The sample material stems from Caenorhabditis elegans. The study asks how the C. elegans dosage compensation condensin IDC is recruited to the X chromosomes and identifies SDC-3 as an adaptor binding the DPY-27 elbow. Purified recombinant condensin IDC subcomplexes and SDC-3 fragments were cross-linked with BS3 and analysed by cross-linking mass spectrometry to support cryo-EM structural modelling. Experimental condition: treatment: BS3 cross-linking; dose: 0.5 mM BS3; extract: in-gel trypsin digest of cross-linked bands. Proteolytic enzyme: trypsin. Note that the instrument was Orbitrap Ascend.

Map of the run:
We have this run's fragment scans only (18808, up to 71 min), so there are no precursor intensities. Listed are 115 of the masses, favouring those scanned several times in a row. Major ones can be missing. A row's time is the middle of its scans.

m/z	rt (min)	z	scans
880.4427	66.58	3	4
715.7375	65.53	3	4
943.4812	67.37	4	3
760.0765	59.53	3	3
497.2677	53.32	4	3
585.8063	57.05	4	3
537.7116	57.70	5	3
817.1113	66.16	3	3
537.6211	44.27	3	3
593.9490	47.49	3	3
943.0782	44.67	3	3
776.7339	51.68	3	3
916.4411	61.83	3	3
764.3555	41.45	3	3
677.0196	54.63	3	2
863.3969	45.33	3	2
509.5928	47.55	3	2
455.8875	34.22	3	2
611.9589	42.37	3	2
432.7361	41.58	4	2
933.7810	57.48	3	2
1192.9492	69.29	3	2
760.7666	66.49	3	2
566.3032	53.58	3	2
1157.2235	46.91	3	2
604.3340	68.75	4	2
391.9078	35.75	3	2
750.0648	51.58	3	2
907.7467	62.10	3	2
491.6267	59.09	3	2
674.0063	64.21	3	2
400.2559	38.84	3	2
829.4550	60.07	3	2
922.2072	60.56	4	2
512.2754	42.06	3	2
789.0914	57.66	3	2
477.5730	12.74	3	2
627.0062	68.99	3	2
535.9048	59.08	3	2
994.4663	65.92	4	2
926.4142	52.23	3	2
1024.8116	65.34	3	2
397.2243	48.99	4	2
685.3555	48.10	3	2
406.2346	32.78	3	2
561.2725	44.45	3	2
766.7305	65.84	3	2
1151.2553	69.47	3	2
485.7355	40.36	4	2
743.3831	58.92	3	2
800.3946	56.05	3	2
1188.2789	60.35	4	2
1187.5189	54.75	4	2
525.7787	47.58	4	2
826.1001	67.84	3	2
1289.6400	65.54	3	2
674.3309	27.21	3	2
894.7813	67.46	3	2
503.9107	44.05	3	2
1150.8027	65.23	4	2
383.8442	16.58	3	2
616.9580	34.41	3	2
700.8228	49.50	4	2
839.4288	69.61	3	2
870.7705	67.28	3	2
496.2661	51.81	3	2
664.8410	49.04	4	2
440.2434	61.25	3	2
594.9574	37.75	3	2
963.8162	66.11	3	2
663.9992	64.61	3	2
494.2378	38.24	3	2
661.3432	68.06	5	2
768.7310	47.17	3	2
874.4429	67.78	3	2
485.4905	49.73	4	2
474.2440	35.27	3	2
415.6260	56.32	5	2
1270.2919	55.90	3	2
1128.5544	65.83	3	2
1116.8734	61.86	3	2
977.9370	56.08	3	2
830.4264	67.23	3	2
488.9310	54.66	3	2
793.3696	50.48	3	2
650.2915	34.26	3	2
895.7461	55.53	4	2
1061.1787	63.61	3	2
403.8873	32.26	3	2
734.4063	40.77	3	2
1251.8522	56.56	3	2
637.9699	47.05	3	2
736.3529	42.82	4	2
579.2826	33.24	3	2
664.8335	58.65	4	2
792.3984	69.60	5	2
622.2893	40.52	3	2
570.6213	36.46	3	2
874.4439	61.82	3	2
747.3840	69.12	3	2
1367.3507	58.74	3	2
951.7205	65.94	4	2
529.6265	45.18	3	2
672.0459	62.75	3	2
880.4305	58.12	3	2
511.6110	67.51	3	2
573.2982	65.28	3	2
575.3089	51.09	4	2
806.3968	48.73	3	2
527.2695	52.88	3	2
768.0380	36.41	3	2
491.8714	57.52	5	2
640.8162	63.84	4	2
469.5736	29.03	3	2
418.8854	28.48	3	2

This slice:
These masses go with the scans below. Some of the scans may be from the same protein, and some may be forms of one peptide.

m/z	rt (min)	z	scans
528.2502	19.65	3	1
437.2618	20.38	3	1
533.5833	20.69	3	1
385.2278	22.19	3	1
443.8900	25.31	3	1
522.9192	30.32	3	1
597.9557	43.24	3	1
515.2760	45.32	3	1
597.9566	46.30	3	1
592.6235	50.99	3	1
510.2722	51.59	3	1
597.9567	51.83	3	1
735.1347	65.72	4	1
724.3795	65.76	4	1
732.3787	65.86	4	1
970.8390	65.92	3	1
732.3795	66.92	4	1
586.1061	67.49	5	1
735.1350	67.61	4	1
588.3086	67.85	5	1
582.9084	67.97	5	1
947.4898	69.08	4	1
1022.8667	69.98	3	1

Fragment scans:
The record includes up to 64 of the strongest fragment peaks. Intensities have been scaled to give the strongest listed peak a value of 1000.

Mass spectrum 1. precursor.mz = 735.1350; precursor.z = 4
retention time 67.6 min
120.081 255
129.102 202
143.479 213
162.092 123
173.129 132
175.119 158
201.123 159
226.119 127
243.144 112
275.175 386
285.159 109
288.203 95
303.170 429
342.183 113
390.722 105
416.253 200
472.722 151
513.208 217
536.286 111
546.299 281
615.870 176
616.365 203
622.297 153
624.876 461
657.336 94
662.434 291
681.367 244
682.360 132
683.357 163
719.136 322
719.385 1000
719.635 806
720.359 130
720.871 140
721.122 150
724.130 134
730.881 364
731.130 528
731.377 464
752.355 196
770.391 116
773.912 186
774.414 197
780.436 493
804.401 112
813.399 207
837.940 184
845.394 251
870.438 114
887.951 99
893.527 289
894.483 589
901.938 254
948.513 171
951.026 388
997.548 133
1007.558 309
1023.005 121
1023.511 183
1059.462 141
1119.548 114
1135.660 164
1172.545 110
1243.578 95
Interpretation: not identified

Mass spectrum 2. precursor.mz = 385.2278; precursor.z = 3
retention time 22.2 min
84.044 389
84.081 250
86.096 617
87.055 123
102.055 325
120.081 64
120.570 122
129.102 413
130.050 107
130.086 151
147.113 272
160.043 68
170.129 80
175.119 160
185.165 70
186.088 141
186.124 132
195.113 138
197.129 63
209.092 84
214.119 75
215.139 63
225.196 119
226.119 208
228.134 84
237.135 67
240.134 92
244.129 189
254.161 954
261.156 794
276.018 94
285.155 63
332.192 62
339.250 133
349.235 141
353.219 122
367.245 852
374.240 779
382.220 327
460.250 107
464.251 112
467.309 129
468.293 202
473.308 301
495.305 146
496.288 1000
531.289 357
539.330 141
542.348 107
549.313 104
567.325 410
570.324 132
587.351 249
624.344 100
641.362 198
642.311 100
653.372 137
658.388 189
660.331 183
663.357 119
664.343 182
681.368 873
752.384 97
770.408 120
Interpretation: RPIEANVINK 0.99
Fragment annotation:
147.11: y_1
261.16: y_2
374.24: y_3
473.31: y_4
587.35: y_5
658.39: y_6
254.16: b_2
367.25: b_3
496.29: b_4
567.33: b_5
681.37: b_6
129.10: y_1-H2O
130.09: y_1-NH3
244.13: y_2-NH3
570.32: y_5-NH3
641.36: y_6-NH3
770.41: y_7-NH3
237.14: b_2-NH3
349.24: b_3-H2O
175.12: b_3-H2O++
240.13: b_4-NH3++
549.31: b_5-H2O
663.36: b_6-H2O
664.34: b_6-NH3
339.25: a_3
468.29: a_4
539.33: a_5
653.37: a_6
186.09: int. AN
186.12: int. NV-CO
214.12: int. NV
228.13: int. IN
285.16: int. ANV
84.04: Imm-E-H2O
84.08: Imm-K-NH3
86.10: Imm-L/I
87.06: Imm-N
102.06: Imm-E

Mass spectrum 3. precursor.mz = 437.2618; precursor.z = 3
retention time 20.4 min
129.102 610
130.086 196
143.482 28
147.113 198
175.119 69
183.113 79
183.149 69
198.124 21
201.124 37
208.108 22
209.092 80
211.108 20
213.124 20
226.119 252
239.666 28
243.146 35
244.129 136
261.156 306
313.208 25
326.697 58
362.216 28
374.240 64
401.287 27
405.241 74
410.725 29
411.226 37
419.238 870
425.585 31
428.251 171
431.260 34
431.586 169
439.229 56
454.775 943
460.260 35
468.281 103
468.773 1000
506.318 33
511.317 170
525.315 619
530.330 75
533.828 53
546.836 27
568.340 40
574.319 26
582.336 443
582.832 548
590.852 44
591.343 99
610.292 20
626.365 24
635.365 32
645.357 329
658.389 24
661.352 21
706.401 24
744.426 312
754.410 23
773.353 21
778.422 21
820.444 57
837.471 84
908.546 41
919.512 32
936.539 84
Relative to scan 2, the neutral mass is about 156.10 Da heavier. Shared peaks include scan 2's y_1, y_2, y_3 and y_6. Moved by the same mass: scan 2's b_6 to 837.47 (b_7 here).
Interpretation: RRPIEANVINK 0.99
Fragment annotation:
147.11: y_1
261.16: y_2
374.24: y_3
658.39: y_6
313.21: b_2
326.70: b_5++
362.22: b_6++
837.47: b_7
419.24: b_7++
936.54: b_8
468.77: b_8++
525.32: b_9++
582.34: b_10++
129.10: y_1-H2O
130.09: y_1-NH3
243.15: y_2-H2O
244.13: y_2-NH3
506.32: b_4-NH3
635.37: b_5-NH3
706.40: b_6-NH3
820.44: b_7-NH3
410.73: b_7-NH3++
919.51: b_8-NH3
460.26: b_8-NH3++
908.55: a_8
431.26: p-H2O+++
431.59: p-NH3+++
411.23: int. PIEA

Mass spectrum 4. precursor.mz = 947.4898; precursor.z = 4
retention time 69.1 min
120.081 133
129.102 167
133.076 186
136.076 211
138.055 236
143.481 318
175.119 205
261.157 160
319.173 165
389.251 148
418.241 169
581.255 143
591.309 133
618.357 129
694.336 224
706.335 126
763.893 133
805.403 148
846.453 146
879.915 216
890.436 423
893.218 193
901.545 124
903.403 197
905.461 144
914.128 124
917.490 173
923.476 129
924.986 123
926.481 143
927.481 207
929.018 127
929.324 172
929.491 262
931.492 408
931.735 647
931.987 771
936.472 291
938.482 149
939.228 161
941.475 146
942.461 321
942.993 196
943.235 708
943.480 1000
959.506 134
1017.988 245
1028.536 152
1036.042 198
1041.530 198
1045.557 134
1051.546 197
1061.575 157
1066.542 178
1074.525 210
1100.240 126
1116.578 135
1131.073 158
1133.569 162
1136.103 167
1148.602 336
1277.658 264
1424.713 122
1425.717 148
Interpretation: AM[Oxidation]NGVTEKDRPSVEEVIYLLAATELVHVDSDKNK 0.90
Fragment annotation:
261.16: y_2
389.25: y_3
591.31: y_5
706.34: y_6
805.40: y_7
942.46: y_8
1041.53: y_9
763.89: y_14++
1100.24: y_29+++
879.92: b_16++
936.47: b_17++
1017.99: b_18++
1074.53: b_19++
1131.07: b_20++
1133.57: b_31+++
129.10: y_1-H2O
1277.66: y_23-H2O++
942.99: p-H2O++++
943.24: p-NH3++++
136.08: Imm-Y
943.48: p-NH3++++ isotope

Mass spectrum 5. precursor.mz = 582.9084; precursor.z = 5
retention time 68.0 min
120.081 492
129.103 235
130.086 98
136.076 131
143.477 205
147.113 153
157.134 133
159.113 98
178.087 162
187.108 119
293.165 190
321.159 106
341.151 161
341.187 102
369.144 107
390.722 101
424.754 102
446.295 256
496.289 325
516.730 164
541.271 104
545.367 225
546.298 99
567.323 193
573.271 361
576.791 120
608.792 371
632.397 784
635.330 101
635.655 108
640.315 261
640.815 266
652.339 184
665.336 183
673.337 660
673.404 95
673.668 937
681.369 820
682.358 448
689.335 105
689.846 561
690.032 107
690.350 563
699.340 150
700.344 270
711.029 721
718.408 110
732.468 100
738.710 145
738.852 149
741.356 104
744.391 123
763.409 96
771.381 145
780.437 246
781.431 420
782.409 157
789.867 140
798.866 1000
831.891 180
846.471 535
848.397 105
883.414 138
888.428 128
Compared with scan 2, this peptide measures about 1756.84 Da heavier. The peaks in common include scan 2's b_4, b_5 and b_6.
Interpretation: RPIEANVINKLWM[Oxidation]IALDM[Oxidation]SHGINSR 0.99
Fragment annotation:
546.30: y_5
516.73: y_9++
573.27: y_10++
608.79: y_11++
665.34: y_12++
738.85: y_13++
831.89: y_14++
888.43: y_15++
635.33: y_16+++
673.34: y_17+++
711.03: y_18+++
496.29: b_4
567.32: b_5
681.37: b_6
341.19: b_6++
780.44: b_7
390.72: b_7++
541.27: y_10-CH4SO++
576.79: y_11-CH4SO++
763.41: b_7-NH3
673.67: y_17+++ isotope

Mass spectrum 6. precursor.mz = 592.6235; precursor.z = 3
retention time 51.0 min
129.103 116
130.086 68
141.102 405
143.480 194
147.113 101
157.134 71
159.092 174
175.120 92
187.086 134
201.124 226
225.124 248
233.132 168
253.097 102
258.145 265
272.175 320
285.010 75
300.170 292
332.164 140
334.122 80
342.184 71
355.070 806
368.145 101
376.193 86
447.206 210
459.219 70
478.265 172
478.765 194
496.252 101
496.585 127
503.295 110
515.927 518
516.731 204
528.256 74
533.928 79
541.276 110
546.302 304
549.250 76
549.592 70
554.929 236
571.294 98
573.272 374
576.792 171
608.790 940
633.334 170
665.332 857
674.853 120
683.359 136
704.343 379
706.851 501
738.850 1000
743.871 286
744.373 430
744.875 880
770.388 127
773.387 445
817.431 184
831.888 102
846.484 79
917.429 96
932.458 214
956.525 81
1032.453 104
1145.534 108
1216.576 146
Relative to scan 5, the neutral mass is about 1134.66 Da lighter. The peaks in common include that scan's y_5, y_9++, y_10++, y_11++, y_12++, y_13++ and y_14++.
Interpretation: LWM[Oxidation]IALDM[Oxidation]SHGINSR 0.99
Fragment annotation:
175.12: y_1
376.19: y_3
546.30: y_5
683.36: y_6
342.18: y_6++
770.39: y_7
917.43: y_8
459.22: y_8++
1032.45: y_9
516.73: y_9++
1145.53: y_10
573.27: y_10++
1216.58: y_11
608.79: y_11++
665.33: y_12++
738.85: y_13++
831.89: y_14++
554.93: y_14+++
300.17: b_2
447.21: b_3
541.28: y_10-CH4SO++
576.79: y_11-CH4SO++
633.33: y_12-CH4SO++
706.85: y_13-CH4SO++
272.18: a_2
571.29: p-CH4SO+++
332.16: int. M[Oxidation]IA
159.09: Imm-W

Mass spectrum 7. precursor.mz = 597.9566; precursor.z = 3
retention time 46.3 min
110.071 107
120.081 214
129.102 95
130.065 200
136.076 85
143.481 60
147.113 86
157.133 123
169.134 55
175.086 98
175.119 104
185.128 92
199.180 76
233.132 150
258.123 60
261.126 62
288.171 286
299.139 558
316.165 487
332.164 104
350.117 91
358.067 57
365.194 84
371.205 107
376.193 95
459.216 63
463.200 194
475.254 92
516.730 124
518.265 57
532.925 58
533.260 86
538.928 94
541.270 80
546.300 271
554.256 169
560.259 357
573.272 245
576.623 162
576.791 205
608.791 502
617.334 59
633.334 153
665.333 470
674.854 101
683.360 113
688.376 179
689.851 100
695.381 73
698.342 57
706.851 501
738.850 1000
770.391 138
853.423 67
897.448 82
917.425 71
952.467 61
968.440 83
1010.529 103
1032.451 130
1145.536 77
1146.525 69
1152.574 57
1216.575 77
Compared with scan 6, the neutral mass is about 16.00 Da heavier. Shared peaks include that scan's y_8++, y_9, y_9++, y_10, y_10++, y_11, y_11++ and y_12++. Moved by the same mass, divided by the ion's charge: that scan's b_3 to 463.20, y_14+++ to 560.26.
Interpretation: LW[Dioxidation]MIALDM[Oxidation]SHGINSR 0.80; or LWM[Dioxidation]IALDM[Oxidation]SHGINSR 0.05
Same sequence; the site is what is uncertain.
Fragment annotation, taking the likeliest candidate:
175.12: y_1
376.19: y_3
546.30: y_5
683.36: y_6
770.39: y_7
917.43: y_8
459.22: y_8++
1032.45: y_9
516.73: y_9++
1145.54: y_10
573.27: y_10++
1216.58: y_11
608.79: y_11++
665.33: y_12++
560.26: y_14+++
332.16: b_2
463.20: b_3
853.42: y_8-CH4SO
541.27: y_10-CH4SO++
1152.57: y_11-CH4SO
576.79: y_11-CH4SO++
633.33: y_12-CH4SO++
576.62: p-CH4SO+++
110.07: Imm-H

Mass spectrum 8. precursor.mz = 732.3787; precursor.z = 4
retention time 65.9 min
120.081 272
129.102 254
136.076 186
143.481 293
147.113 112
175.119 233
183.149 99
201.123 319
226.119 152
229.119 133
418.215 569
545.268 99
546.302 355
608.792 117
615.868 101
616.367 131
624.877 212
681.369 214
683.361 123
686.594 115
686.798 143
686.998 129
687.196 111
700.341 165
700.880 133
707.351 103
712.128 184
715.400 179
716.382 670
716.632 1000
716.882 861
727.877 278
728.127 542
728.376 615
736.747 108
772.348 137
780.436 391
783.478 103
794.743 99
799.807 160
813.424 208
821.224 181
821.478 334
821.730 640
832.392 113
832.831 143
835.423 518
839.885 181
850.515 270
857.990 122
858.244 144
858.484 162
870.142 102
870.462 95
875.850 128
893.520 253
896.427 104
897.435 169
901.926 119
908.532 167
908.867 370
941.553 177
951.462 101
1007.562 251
Interpretation: RPIEANVINKLWM[Dioxidation]IALDM[Oxidation]SHGINSR 0.25; or RPIEANVINKLW[Dioxidation]MIALDM[Oxidation]SHGINSR 0.15; or something unlisted 0.60
Same sequence; the site is what is uncertain.
Fragment annotation, taking the likeliest candidate:
175.12: y_1
546.30: y_5
683.36: y_6
608.79: y_11++
839.89: y_14++
896.43: y_15++
681.37: b_6
780.44: b_7
893.52: b_8
1007.56: b_9
624.88: b_11++
813.42: b_21+++
951.46: y_16-H2O++
615.87: b_11-H2O++
616.37: b_11-NH3++
716.38: p-CH4SO++++
727.88: p-H2O++++
728.13: p-NH3++++
716.63: p-CH4SO++++ isotope
716.88: p-CH4SO++++ 2nd isotope
728.38: p-NH3++++ isotope

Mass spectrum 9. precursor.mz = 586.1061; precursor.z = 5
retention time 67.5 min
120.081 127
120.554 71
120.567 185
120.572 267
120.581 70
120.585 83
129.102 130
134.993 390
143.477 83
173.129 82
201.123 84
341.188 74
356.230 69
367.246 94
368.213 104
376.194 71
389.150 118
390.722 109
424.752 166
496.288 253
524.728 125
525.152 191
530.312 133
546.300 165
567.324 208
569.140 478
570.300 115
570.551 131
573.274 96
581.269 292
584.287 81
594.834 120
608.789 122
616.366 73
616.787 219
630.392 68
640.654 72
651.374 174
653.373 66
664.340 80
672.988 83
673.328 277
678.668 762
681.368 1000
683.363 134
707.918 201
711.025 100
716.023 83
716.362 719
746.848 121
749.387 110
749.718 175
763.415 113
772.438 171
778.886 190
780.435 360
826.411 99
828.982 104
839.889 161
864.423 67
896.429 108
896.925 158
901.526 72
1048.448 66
Compared with scan 5, the neutral mass is about 15.99 Da heavier. Shared peaks include scan 5's b_4, b_5, b_6, b_6++, b_7, b_7++ and y_5. Moved by the same mass, divided by the ion's charge: scan 5's y_9++ to 524.73, y_10++ to 581.27, y_11++ to 616.79, y_12++ to 673.33, y_13++ to 746.85.
Interpretation: RPIEANVINKLWM[Oxidation]IALDM[Dioxidation]SHGINSR 0.85; or something unlisted 0.15
Fragment annotation:
376.19: y_3
546.30: y_5
683.36: y_6
1048.45: y_9
524.73: y_9++
581.27: y_10++
616.79: y_11++
673.33: y_12++
746.85: y_13++
839.89: y_14++
896.43: y_15++
640.65: y_16+++
678.67: y_17+++
716.36: y_18+++
749.39: y_19+++
367.25: b_3
496.29: b_4
567.32: b_5
681.37: b_6
341.19: b_6++
780.44: b_7
390.72: b_7++
664.34: b_6-NH3
763.42: b_7-NH3
616.37: b_11-NH3++
653.37: a_6
356.23: int. INK
749.72: y_19+++ isotope
896.93: y_15++ isotope

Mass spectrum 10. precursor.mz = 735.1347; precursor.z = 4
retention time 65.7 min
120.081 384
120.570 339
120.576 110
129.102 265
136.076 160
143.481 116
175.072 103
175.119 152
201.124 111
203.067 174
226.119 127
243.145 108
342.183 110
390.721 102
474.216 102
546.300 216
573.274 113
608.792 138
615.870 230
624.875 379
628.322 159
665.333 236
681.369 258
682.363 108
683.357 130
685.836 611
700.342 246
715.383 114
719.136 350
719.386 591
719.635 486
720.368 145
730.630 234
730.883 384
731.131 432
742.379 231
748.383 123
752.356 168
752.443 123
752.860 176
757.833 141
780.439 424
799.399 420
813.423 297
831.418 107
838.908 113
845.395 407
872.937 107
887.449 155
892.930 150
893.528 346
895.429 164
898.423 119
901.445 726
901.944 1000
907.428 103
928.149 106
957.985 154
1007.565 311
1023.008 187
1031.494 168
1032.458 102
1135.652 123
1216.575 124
Interpretation: unidentified

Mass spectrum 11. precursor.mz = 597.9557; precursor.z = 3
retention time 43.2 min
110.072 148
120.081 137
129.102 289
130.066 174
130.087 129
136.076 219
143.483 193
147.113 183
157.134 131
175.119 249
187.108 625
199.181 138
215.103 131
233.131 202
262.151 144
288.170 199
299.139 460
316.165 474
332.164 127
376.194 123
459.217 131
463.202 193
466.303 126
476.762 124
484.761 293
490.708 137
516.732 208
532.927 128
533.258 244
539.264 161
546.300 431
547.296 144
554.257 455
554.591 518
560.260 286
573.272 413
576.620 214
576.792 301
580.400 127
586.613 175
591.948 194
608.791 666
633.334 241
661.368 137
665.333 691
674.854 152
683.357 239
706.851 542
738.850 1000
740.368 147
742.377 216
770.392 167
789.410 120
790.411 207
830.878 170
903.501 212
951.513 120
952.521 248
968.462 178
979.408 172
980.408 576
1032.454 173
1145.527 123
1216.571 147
Compared with scan 6, this peptide measures about 16.00 Da heavier. Shared peaks include that scan's y_8++, y_9, y_9++, y_10, y_10++, y_11, y_11++ and y_12++. Moved by the same mass, divided by the ion's charge: scan 6's b_3 to 463.20, y_14+++ to 560.26.
Interpretation: LW[Dioxidation]MIALDM[Oxidation]SHGINSR 0.85; or something unlisted 0.15
Fragment annotation:
175.12: y_1
262.15: y_2
376.19: y_3
546.30: y_5
683.36: y_6
770.39: y_7
459.22: y_8++
1032.45: y_9
516.73: y_9++
1145.53: y_10
573.27: y_10++
1216.57: y_11
608.79: y_11++
665.33: y_12++
560.26: y_14+++
332.16: b_2
463.20: b_3
576.79: y_11-CH4SO++
633.33: y_12-CH4SO++
830.88: y_14-H2O++
576.62: p-CH4SO+++
591.95: p-H2O+++
110.07: Imm-H

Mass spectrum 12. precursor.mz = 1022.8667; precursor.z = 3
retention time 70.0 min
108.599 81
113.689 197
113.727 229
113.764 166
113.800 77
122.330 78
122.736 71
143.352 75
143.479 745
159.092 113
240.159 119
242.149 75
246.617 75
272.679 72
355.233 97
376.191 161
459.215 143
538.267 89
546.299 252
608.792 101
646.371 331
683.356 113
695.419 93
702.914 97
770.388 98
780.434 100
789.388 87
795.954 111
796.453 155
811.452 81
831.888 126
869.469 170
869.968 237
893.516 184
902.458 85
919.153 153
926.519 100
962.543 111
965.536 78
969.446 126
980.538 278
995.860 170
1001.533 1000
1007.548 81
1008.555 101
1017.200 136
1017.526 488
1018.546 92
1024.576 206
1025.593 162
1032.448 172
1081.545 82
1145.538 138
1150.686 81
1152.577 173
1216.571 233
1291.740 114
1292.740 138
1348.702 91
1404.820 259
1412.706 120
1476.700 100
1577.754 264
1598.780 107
Relative to scan 5, this peptide measures about 156.07 Da heavier. Shared peaks include that scan's y_5, y_11++ and y_14++.
Interpretation: RRPIEANVINKLWM[Oxidation]IALDM[Oxidation]SHGINSR 0.90
Fragment annotation:
376.19: y_3
546.30: y_5
683.36: y_6
770.39: y_7
459.22: y_8++
1032.45: y_9
1145.54: y_10
1216.57: y_11
608.79: y_11++
1476.70: y_13
831.89: y_14++
1291.74: b_11
646.37: b_11++
1404.82: b_12
702.91: b_12++
795.95: b_13++
869.47: b_14++
1152.58: y_11-CH4SO
1598.78: y_14-CH4SO
1001.53: p-CH4SO+++
1017.20: p-NH3+++
159.09: Imm-W
796.45: b_13++ isotope
869.97: b_14++ isotope
1292.74: b_11 isotope

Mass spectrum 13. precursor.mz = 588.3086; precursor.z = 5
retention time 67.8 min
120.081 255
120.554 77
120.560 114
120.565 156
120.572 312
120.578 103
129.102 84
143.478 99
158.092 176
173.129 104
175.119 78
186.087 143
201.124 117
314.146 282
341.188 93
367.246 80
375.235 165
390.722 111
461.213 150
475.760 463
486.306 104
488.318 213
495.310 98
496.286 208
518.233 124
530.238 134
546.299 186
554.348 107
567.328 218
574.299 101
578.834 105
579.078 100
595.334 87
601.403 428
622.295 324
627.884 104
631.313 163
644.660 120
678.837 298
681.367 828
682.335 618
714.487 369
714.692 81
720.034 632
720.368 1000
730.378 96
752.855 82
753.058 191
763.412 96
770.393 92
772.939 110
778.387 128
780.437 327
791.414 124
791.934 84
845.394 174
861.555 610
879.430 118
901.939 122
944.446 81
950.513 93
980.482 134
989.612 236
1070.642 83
Interpretation: no confident match

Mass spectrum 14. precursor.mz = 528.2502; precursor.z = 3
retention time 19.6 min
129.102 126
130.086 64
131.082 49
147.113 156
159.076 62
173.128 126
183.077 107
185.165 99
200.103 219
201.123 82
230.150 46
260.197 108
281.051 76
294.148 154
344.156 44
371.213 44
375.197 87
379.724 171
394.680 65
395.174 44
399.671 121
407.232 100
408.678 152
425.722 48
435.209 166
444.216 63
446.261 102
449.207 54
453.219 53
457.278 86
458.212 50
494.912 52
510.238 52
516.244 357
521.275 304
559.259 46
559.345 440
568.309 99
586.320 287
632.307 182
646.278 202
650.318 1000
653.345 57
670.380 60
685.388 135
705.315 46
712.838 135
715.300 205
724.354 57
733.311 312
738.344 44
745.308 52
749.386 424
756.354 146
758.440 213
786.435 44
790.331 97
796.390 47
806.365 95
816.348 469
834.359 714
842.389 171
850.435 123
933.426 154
Interpretation: ASERDSSTVENLM[Oxidation]K 0.99
Fragment annotation:
147.11: y_1
294.15: y_2
407.23: y_3
521.28: y_4
650.32: y_5
749.39: y_6
375.20: y_6++
850.44: y_7
425.72: y_7++
712.84: y_12++
756.35: y_13++
159.08: b_2
444.22: b_4
646.28: b_6
733.31: b_7
834.36: b_8
933.43: b_9
129.10: y_1-H2O
130.09: y_1-NH3
230.15: y_2-CH4SO
457.28: y_4-CH4SO
586.32: y_5-CH4SO
632.31: y_5-H2O
685.39: y_6-CH4SO
786.44: y_7-CH4SO
724.35: y_13-CH4SO++
715.30: b_7-H2O
816.35: b_8-H2O
408.68: b_8-H2O++
458.21: b_9-H2O++
131.08: a_2
705.32: a_7
806.37: a_8
173.13: int. TV-CO
201.12: int. TV

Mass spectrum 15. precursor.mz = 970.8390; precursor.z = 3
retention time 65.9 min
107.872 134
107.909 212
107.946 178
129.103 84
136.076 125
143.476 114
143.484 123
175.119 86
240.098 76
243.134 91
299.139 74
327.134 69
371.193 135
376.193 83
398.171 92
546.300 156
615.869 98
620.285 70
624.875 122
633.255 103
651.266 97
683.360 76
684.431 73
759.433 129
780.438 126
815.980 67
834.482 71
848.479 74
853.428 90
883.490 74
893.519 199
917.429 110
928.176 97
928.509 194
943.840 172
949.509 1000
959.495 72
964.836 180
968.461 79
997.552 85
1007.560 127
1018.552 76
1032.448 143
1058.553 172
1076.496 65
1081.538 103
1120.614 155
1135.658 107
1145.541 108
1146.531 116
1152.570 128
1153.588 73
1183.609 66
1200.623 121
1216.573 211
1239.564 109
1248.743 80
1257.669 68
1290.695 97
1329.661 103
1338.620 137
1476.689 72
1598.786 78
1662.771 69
Compared with scan 9, the neutral mass is about 16.00 Da lighter. Recurring here: scan 9's b_7, y_3, y_5 and y_6. Moved by the same mass: that scan's y_9 to 1032.45.
Interpretation: RPIEANVINKLWM[Oxidation]IALDM[Oxidation]SHGINSR 0.99
Fragment annotation:
175.12: y_1
376.19: y_3
546.30: y_5
683.36: y_6
917.43: y_8
1032.45: y_9
1145.54: y_10
1216.57: y_11
1329.66: y_12
1476.69: y_13
1662.77: y_14
780.44: b_7
893.52: b_8
1007.56: b_9
1135.66: b_10
1248.74: b_11
624.88: b_11++
883.49: b_15++
997.55: b_17++
853.43: y_8-CH4SO
968.46: y_9-CH4SO
1081.54: y_10-CH4SO
1152.57: y_11-CH4SO
615.87: b_11-H2O++
949.51: p-CH4SO+++
964.84: p-H2O+++

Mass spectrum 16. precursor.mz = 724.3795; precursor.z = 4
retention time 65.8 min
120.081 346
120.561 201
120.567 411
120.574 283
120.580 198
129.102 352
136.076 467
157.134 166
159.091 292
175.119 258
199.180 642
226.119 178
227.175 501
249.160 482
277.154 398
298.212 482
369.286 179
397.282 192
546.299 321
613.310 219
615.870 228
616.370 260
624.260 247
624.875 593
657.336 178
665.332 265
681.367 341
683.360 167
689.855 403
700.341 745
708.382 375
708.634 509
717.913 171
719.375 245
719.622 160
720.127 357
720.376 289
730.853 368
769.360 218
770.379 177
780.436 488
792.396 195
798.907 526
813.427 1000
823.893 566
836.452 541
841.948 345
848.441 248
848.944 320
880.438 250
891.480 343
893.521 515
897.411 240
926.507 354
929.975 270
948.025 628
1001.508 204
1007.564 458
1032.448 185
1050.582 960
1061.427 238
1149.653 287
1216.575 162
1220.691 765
Against scan 15, the neutral mass is about 16.01 Da lighter. The peaks in common include that scan's b_8, b_9, b_11++, y_1, y_5, y_6, y_9 and y_11.
Interpretation: RPIEANVINKLWMIALDM[Oxidation]SHGINSR 0.90
Fragment annotation:
175.12: y_1
546.30: y_5
683.36: y_6
1032.45: y_9
1216.58: y_11
665.33: y_12++
730.85: y_13++
823.89: y_14++
880.44: y_15++
1001.51: y_17++
681.37: b_6
780.44: b_7
893.52: b_8
1007.56: b_9
624.88: b_11++
717.91: b_12++
848.44: y_15-CH4SO++
615.87: b_11-H2O++
708.38: p-CH4SO++++
720.13: p-NH3++++
298.21: int. IAL
159.09: Imm-W
616.37: b_11-H2O++ isotope
708.63: p-CH4SO++++ isotope
720.38: p-NH3++++ isotope
848.94: y_15-CH4SO++ isotope

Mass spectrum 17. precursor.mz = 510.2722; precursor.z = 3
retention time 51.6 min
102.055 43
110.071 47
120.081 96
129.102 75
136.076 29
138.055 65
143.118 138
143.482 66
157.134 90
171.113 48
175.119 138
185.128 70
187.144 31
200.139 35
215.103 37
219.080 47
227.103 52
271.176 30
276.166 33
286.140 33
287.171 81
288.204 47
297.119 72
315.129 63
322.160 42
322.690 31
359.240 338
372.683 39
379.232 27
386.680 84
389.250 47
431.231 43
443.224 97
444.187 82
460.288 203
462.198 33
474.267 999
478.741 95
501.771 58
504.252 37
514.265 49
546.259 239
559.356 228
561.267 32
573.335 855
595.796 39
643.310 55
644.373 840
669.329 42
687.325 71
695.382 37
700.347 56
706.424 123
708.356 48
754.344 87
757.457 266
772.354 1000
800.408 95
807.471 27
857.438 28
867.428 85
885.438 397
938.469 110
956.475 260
Interpretation: [Acetyl]-KLM[Oxidation]DPELAVDALR 0.75; or something unlisted 0.25
Fragment annotation:
175.12: y_1
288.20: y_2
359.24: y_3
474.27: y_4
573.34: y_5
287.17: y_5++
644.37: y_6
322.69: y_6++
757.46: y_7
379.23: y_7++
171.11: b_1
431.23: b_3
546.26: b_4
643.31: b_5
322.16: b_5++
772.35: b_6
386.68: b_6++
885.44: b_7
443.22: b_7++
956.48: b_8
478.74: b_8++
271.18: y_2-NH3
708.36: b_6-CH4SO
754.34: b_6-H2O
867.43: b_7-H2O
938.47: b_8-H2O
143.12: a_1
857.44: a_7
157.13: int. LA-CO
185.13: int. LA
215.10: int. VD
227.10: int. PE
286.14: int. AVD
102.06: Imm-E

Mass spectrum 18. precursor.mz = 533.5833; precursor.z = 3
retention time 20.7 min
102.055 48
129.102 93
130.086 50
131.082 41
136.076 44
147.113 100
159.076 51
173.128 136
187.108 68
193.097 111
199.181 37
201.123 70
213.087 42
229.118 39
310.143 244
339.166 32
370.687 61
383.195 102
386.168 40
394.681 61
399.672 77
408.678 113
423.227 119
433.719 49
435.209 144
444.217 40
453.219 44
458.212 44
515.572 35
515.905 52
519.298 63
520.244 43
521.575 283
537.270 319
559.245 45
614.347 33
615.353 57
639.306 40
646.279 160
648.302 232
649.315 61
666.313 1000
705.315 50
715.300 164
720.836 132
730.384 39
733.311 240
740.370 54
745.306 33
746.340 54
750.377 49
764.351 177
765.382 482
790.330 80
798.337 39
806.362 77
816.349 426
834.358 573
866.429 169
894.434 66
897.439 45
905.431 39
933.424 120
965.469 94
Relative to scan 14, this peptide measures about 16.00 Da heavier. Recurring here: that scan's b_2, b_4, b_6, b_7, b_8, b_9 and y_1. Shifted by that mass: that scan's y_2 to 310.14, y_3 to 423.23, y_4 to 537.27, y_5 to 666.31, y_6 to 765.38.
Interpretation: ASERDSSTVENLM[Dioxidation]K 0.90
Fragment annotation:
147.11: y_1
310.14: y_2
423.23: y_3
537.27: y_4
666.31: y_5
765.38: y_6
383.20: y_6++
866.43: y_7
433.72: y_7++
720.84: y_12++
764.35: y_13++
159.08: b_2
444.22: b_4
559.25: b_5
646.28: b_6
733.31: b_7
834.36: b_8
933.42: b_9
129.10: y_1-H2O
130.09: y_1-NH3
520.24: y_4-NH3
648.30: y_5-H2O
715.30: b_7-H2O
816.35: b_8-H2O
408.68: b_8-H2O++
458.21: b_9-H2O++
131.08: a_2
705.32: a_7
806.36: a_8
905.43: a_9
173.13: int. TV-CO
201.12: int. TV
229.12: int. VE
102.06: Imm-E

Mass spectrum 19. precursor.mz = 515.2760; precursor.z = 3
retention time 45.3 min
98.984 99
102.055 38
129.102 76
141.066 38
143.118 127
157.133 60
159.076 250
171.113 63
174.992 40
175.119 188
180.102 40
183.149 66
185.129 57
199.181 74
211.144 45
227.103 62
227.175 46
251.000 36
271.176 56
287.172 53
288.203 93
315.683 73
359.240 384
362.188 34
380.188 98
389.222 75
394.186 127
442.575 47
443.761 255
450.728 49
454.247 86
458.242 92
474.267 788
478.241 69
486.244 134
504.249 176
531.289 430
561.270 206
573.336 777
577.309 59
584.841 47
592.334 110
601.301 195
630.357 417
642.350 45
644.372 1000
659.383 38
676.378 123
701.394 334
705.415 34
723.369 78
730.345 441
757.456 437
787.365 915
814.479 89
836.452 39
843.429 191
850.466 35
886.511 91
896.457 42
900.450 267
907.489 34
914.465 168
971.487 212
Interpretation: KLM[Oxidation]DPE[Carbamidomethyl]LAVDALR 0.50; or KLM[Oxidation]D[Carbamidomethyl]PELAVDALR 0.25; or something unlisted 0.25
Same sequence; the site is what is uncertain.
Fragment annotation, taking the likeliest candidate:
175.12: y_1
288.20: y_2
359.24: y_3
474.27: y_4
573.34: y_5
287.17: y_5++
644.37: y_6
757.46: y_7
389.22: b_3
504.25: b_4
601.30: b_5
787.37: b_6
394.19: b_6++
900.45: b_7
450.73: b_7++
971.49: b_8
486.24: b_8++
271.18: y_2-NH3
723.37: b_6-CH4SO
836.45: b_7-CH4SO
907.49: b_8-CH4SO
143.12: int. AV-CO
157.13: int. LA-CO
171.11: int. AV
185.13: int. LA

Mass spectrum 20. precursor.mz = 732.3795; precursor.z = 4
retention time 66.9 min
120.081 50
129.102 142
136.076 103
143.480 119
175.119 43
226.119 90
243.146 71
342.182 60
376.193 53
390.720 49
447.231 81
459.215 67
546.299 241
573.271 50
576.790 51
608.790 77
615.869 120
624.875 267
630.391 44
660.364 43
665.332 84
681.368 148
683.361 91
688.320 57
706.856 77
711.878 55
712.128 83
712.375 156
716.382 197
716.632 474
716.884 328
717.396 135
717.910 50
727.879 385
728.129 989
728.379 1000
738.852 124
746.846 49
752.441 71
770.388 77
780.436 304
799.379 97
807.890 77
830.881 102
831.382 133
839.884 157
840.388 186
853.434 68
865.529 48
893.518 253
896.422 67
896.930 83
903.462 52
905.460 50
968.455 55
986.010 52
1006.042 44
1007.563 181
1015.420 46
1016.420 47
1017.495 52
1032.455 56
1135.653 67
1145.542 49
Same neutral mass as scan 9, in a different charge state. A modification may sit on another residue here, which would move the fragments between the two sites. Recurring here: that scan's b_7, b_7++, y_3, y_5, y_6, y_13++, y_14++ and y_15++.
Interpretation: RPIEANVINKLWM[Dioxidation]IALDM[Oxidation]SHGINSR 0.90
Fragment annotation:
175.12: y_1
376.19: y_3
546.30: y_5
683.36: y_6
342.18: y_6++
770.39: y_7
459.22: y_8++
1032.46: y_9
1145.54: y_10
573.27: y_10++
608.79: y_11++
665.33: y_12++
746.85: y_13++
839.88: y_14++
896.42: y_15++
1017.50: y_17++
681.37: b_6
780.44: b_7
390.72: b_7++
893.52: b_8
1007.56: b_9
1135.65: b_10
624.88: b_11++
717.91: b_12++
968.46: y_9-CH4SO
1015.42: y_9-NH3
576.79: y_11-CH4SO++
807.89: y_14-CH4SO++
830.88: y_14-H2O++
831.38: y_14-NH3++
615.87: b_11-H2O++
752.44: a_7
865.53: a_8
716.38: p-CH4SO++++
727.88: p-H2O++++
728.13: p-NH3++++
243.15: int. NK
716.63: p-CH4SO++++ isotope
716.88: p-CH4SO++++ 2nd isotope
728.38: p-NH3++++ isotope
840.39: y_14++ isotope
896.93: y_15++ isotope
1016.42: y_9-NH3 isotope

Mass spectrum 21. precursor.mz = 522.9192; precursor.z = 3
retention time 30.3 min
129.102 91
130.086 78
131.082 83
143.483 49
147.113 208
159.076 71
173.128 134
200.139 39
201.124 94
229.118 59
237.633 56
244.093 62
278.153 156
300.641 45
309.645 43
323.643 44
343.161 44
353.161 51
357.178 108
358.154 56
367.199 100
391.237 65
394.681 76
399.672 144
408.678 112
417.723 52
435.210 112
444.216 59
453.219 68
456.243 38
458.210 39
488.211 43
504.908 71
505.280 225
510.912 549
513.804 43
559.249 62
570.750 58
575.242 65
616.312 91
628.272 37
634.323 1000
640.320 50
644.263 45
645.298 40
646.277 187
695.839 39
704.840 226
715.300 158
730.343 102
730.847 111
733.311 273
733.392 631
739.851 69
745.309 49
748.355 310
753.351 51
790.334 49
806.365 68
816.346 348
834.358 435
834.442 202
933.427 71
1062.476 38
Compared with scan 14, the neutral mass is about 15.99 Da lighter. The peaks in common include scan 14's b_2, b_4, b_6, b_7, b_8, b_9 and y_1. Moved by the same mass: that scan's y_2 to 278.15, y_3 to 391.24, y_4 to 505.28, y_5 to 634.32, y_6 to 733.39.
Interpretation: ASERDSSTVENLMK 0.99
Fragment annotation:
147.11: y_1
278.15: y_2
391.24: y_3
505.28: y_4
634.32: y_5
733.39: y_6
367.20: y_6++
834.44: y_7
417.72: y_7++
640.32: y_11++
704.84: y_12++
748.36: y_13++
159.08: b_2
444.22: b_4
559.25: b_5
646.28: b_6
323.64: b_6++
733.31: b_7
834.36: b_8
933.43: b_9
1062.48: b_10
645.30: b_12++
129.10: y_1-H2O
130.09: y_1-NH3
616.31: y_5-H2O
695.84: y_12-H2O++
628.27: b_6-H2O
715.30: b_7-H2O
358.15: b_7-H2O++
816.35: b_8-H2O
408.68: b_8-H2O++
458.21: b_9-H2O++
131.08: a_2
806.37: a_8
173.13: int. TV-CO
201.12: int. TV
229.12: int. VE
244.09: int. EN
343.16: int. VEN
357.18: int. ENL
456.24: int. VENL
488.21: int. SERD

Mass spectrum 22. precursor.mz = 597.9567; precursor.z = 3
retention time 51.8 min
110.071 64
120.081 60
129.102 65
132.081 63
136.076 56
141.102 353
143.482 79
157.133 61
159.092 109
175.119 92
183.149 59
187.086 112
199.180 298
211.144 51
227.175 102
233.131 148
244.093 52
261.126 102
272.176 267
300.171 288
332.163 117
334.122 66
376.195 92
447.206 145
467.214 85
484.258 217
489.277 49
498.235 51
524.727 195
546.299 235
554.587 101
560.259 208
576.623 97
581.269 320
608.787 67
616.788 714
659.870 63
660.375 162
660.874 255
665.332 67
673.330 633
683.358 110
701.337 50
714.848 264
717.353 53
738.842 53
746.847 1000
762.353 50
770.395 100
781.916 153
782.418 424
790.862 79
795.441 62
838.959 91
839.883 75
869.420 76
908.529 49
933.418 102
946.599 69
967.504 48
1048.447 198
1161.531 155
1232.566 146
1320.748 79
Same precursor as scan 11, but 9 min later. A modification may sit on another residue here, which would move the fragments between the two sites. Shared peaks include scan 11's y_1, y_3, y_5, y_6, y_7 and y_14+++.
Interpretation: LWM[Oxidation]IALDM[Dioxidation]SHGINSR 0.90
Fragment annotation:
175.12: y_1
376.20: y_3
489.28: y_4
546.30: y_5
683.36: y_6
770.40: y_7
933.42: y_8
467.21: y_8++
1048.45: y_9
524.73: y_9++
1161.53: y_10
581.27: y_10++
1232.57: y_11
616.79: y_11++
673.33: y_12++
746.85: y_13++
498.24: y_13+++
839.88: y_14++
560.26: y_14+++
300.17: b_2
447.21: b_3
714.85: y_13-CH4SO++
795.44: b_7-CH4SO
272.18: a_2
576.62: p-CH4SO+++
233.13: int. M[Oxidation]I-CO
261.13: int. M[Oxidation]I
332.16: int. M[Oxidation]IA
334.12: int. WM[Oxidation]
110.07: Imm-H
159.09: Imm-W

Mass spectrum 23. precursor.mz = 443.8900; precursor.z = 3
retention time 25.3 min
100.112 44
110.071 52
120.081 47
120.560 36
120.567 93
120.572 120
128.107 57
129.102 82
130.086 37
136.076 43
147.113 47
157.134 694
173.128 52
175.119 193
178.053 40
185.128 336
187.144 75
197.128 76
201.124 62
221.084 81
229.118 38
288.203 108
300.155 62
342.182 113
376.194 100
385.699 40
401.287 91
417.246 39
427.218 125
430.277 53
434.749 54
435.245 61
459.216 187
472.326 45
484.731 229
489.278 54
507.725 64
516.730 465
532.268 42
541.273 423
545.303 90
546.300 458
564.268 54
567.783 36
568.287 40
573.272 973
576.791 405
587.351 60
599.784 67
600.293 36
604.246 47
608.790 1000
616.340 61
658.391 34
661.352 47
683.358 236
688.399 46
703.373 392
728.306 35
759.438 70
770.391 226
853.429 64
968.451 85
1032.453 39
Against scan 6, this peptide measures about 446.20 Da lighter. Recurring here: scan 6's y_6, y_6++, y_7, y_8++, y_9, y_9++, y_10++ and y_11++.
Interpretation: IALDM[Oxidation]SHGINSR 0.99
Fragment annotation:
175.12: y_1
376.19: y_3
489.28: y_4
546.30: y_5
683.36: y_6
342.18: y_6++
770.39: y_7
385.70: y_7++
459.22: y_8++
1032.45: y_9
516.73: y_9++
573.27: y_10++
608.79: y_11++
185.13: b_2
853.43: y_8-CH4SO
427.22: y_8-CH4SO++
968.45: y_9-CH4SO
484.73: y_9-CH4SO++
507.73: y_9-H2O++
541.27: y_10-CH4SO++
564.27: y_10-H2O++
576.79: y_11-CH4SO++
599.78: y_11-H2O++
157.13: a_2
201.12: int. LD-CO
229.12: int. LD
300.16: int. ALD
110.07: Imm-H

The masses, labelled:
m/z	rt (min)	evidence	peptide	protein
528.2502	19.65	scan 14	ASERDSSTVENLM[Oxidation]K	dpy-28
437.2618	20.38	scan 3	RRPIEANVINK	dpy-28
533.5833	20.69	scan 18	ASERDSSTVENLM[Dioxidation]K	dpy-28
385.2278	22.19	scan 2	RPIEANVINK	dpy-28
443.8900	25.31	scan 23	IALDM[Oxidation]SHGINSR	dpy-28
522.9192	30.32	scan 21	ASERDSSTVENLMK	dpy-28
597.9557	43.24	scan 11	LW[Dioxidation]MIALDM[Oxidation]SHGINSR	dpy-28
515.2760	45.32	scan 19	KLM[Oxidation]DPE[Carbamidomethyl]LAVDALR (only a guess)	dpy-28, if the peptide is right
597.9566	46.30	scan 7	LW[Dioxidation]MIALDM[Oxidation]SHGINSR (site uncertain)	dpy-28
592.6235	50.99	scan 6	LWM[Oxidation]IALDM[Oxidation]SHGINSR	dpy-28
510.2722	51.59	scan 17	[Acetyl]-KLM[Oxidation]DPELAVDALR (uncertain)	dpy-28, if the peptide is right
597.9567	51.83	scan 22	LWM[Oxidation]IALDM[Dioxidation]SHGINSR	dpy-28
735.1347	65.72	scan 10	unassigned	-
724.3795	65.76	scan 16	RPIEANVINKLWMIALDM[Oxidation]SHGINSR	dpy-28
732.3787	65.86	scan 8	RPIEANVINKLWM[Dioxidation]IALDM[Oxidation]SHGINSR (only a guess)	dpy-28, if the peptide is right
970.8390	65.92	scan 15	RPIEANVINKLWM[Oxidation]IALDM[Oxidation]SHGINSR	dpy-28
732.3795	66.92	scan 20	RPIEANVINKLWM[Dioxidation]IALDM[Oxidation]SHGINSR	dpy-28
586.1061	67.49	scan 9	RPIEANVINKLWM[Oxidation]IALDM[Dioxidation]SHGINSR	dpy-28
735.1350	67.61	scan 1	unassigned	-
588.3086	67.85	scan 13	unassigned	-
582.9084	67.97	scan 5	RPIEANVINKLWM[Oxidation]IALDM[Oxidation]SHGINSR	dpy-28
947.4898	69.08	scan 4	AM[Oxidation]NGVTEKDRPSVEEVIYLLAATELVHVDSDKNK	dpy-28
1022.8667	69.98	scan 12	RRPIEANVINKLWM[Oxidation]IALDM[Oxidation]SHGINSR	dpy-28

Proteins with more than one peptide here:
- Scans 2, 3, 4, 5, 6, 7, 9, 11, 12, 14, 15, 16, 18, 20, 21, 22 and 23: 8 peptides of Condensin complex subunit 1 (dpy-28, Q9U2M1). These scans cover residues 774-821 and 826-851 of its 1499 residues. Scans 8, 17 and 19 may belong here too.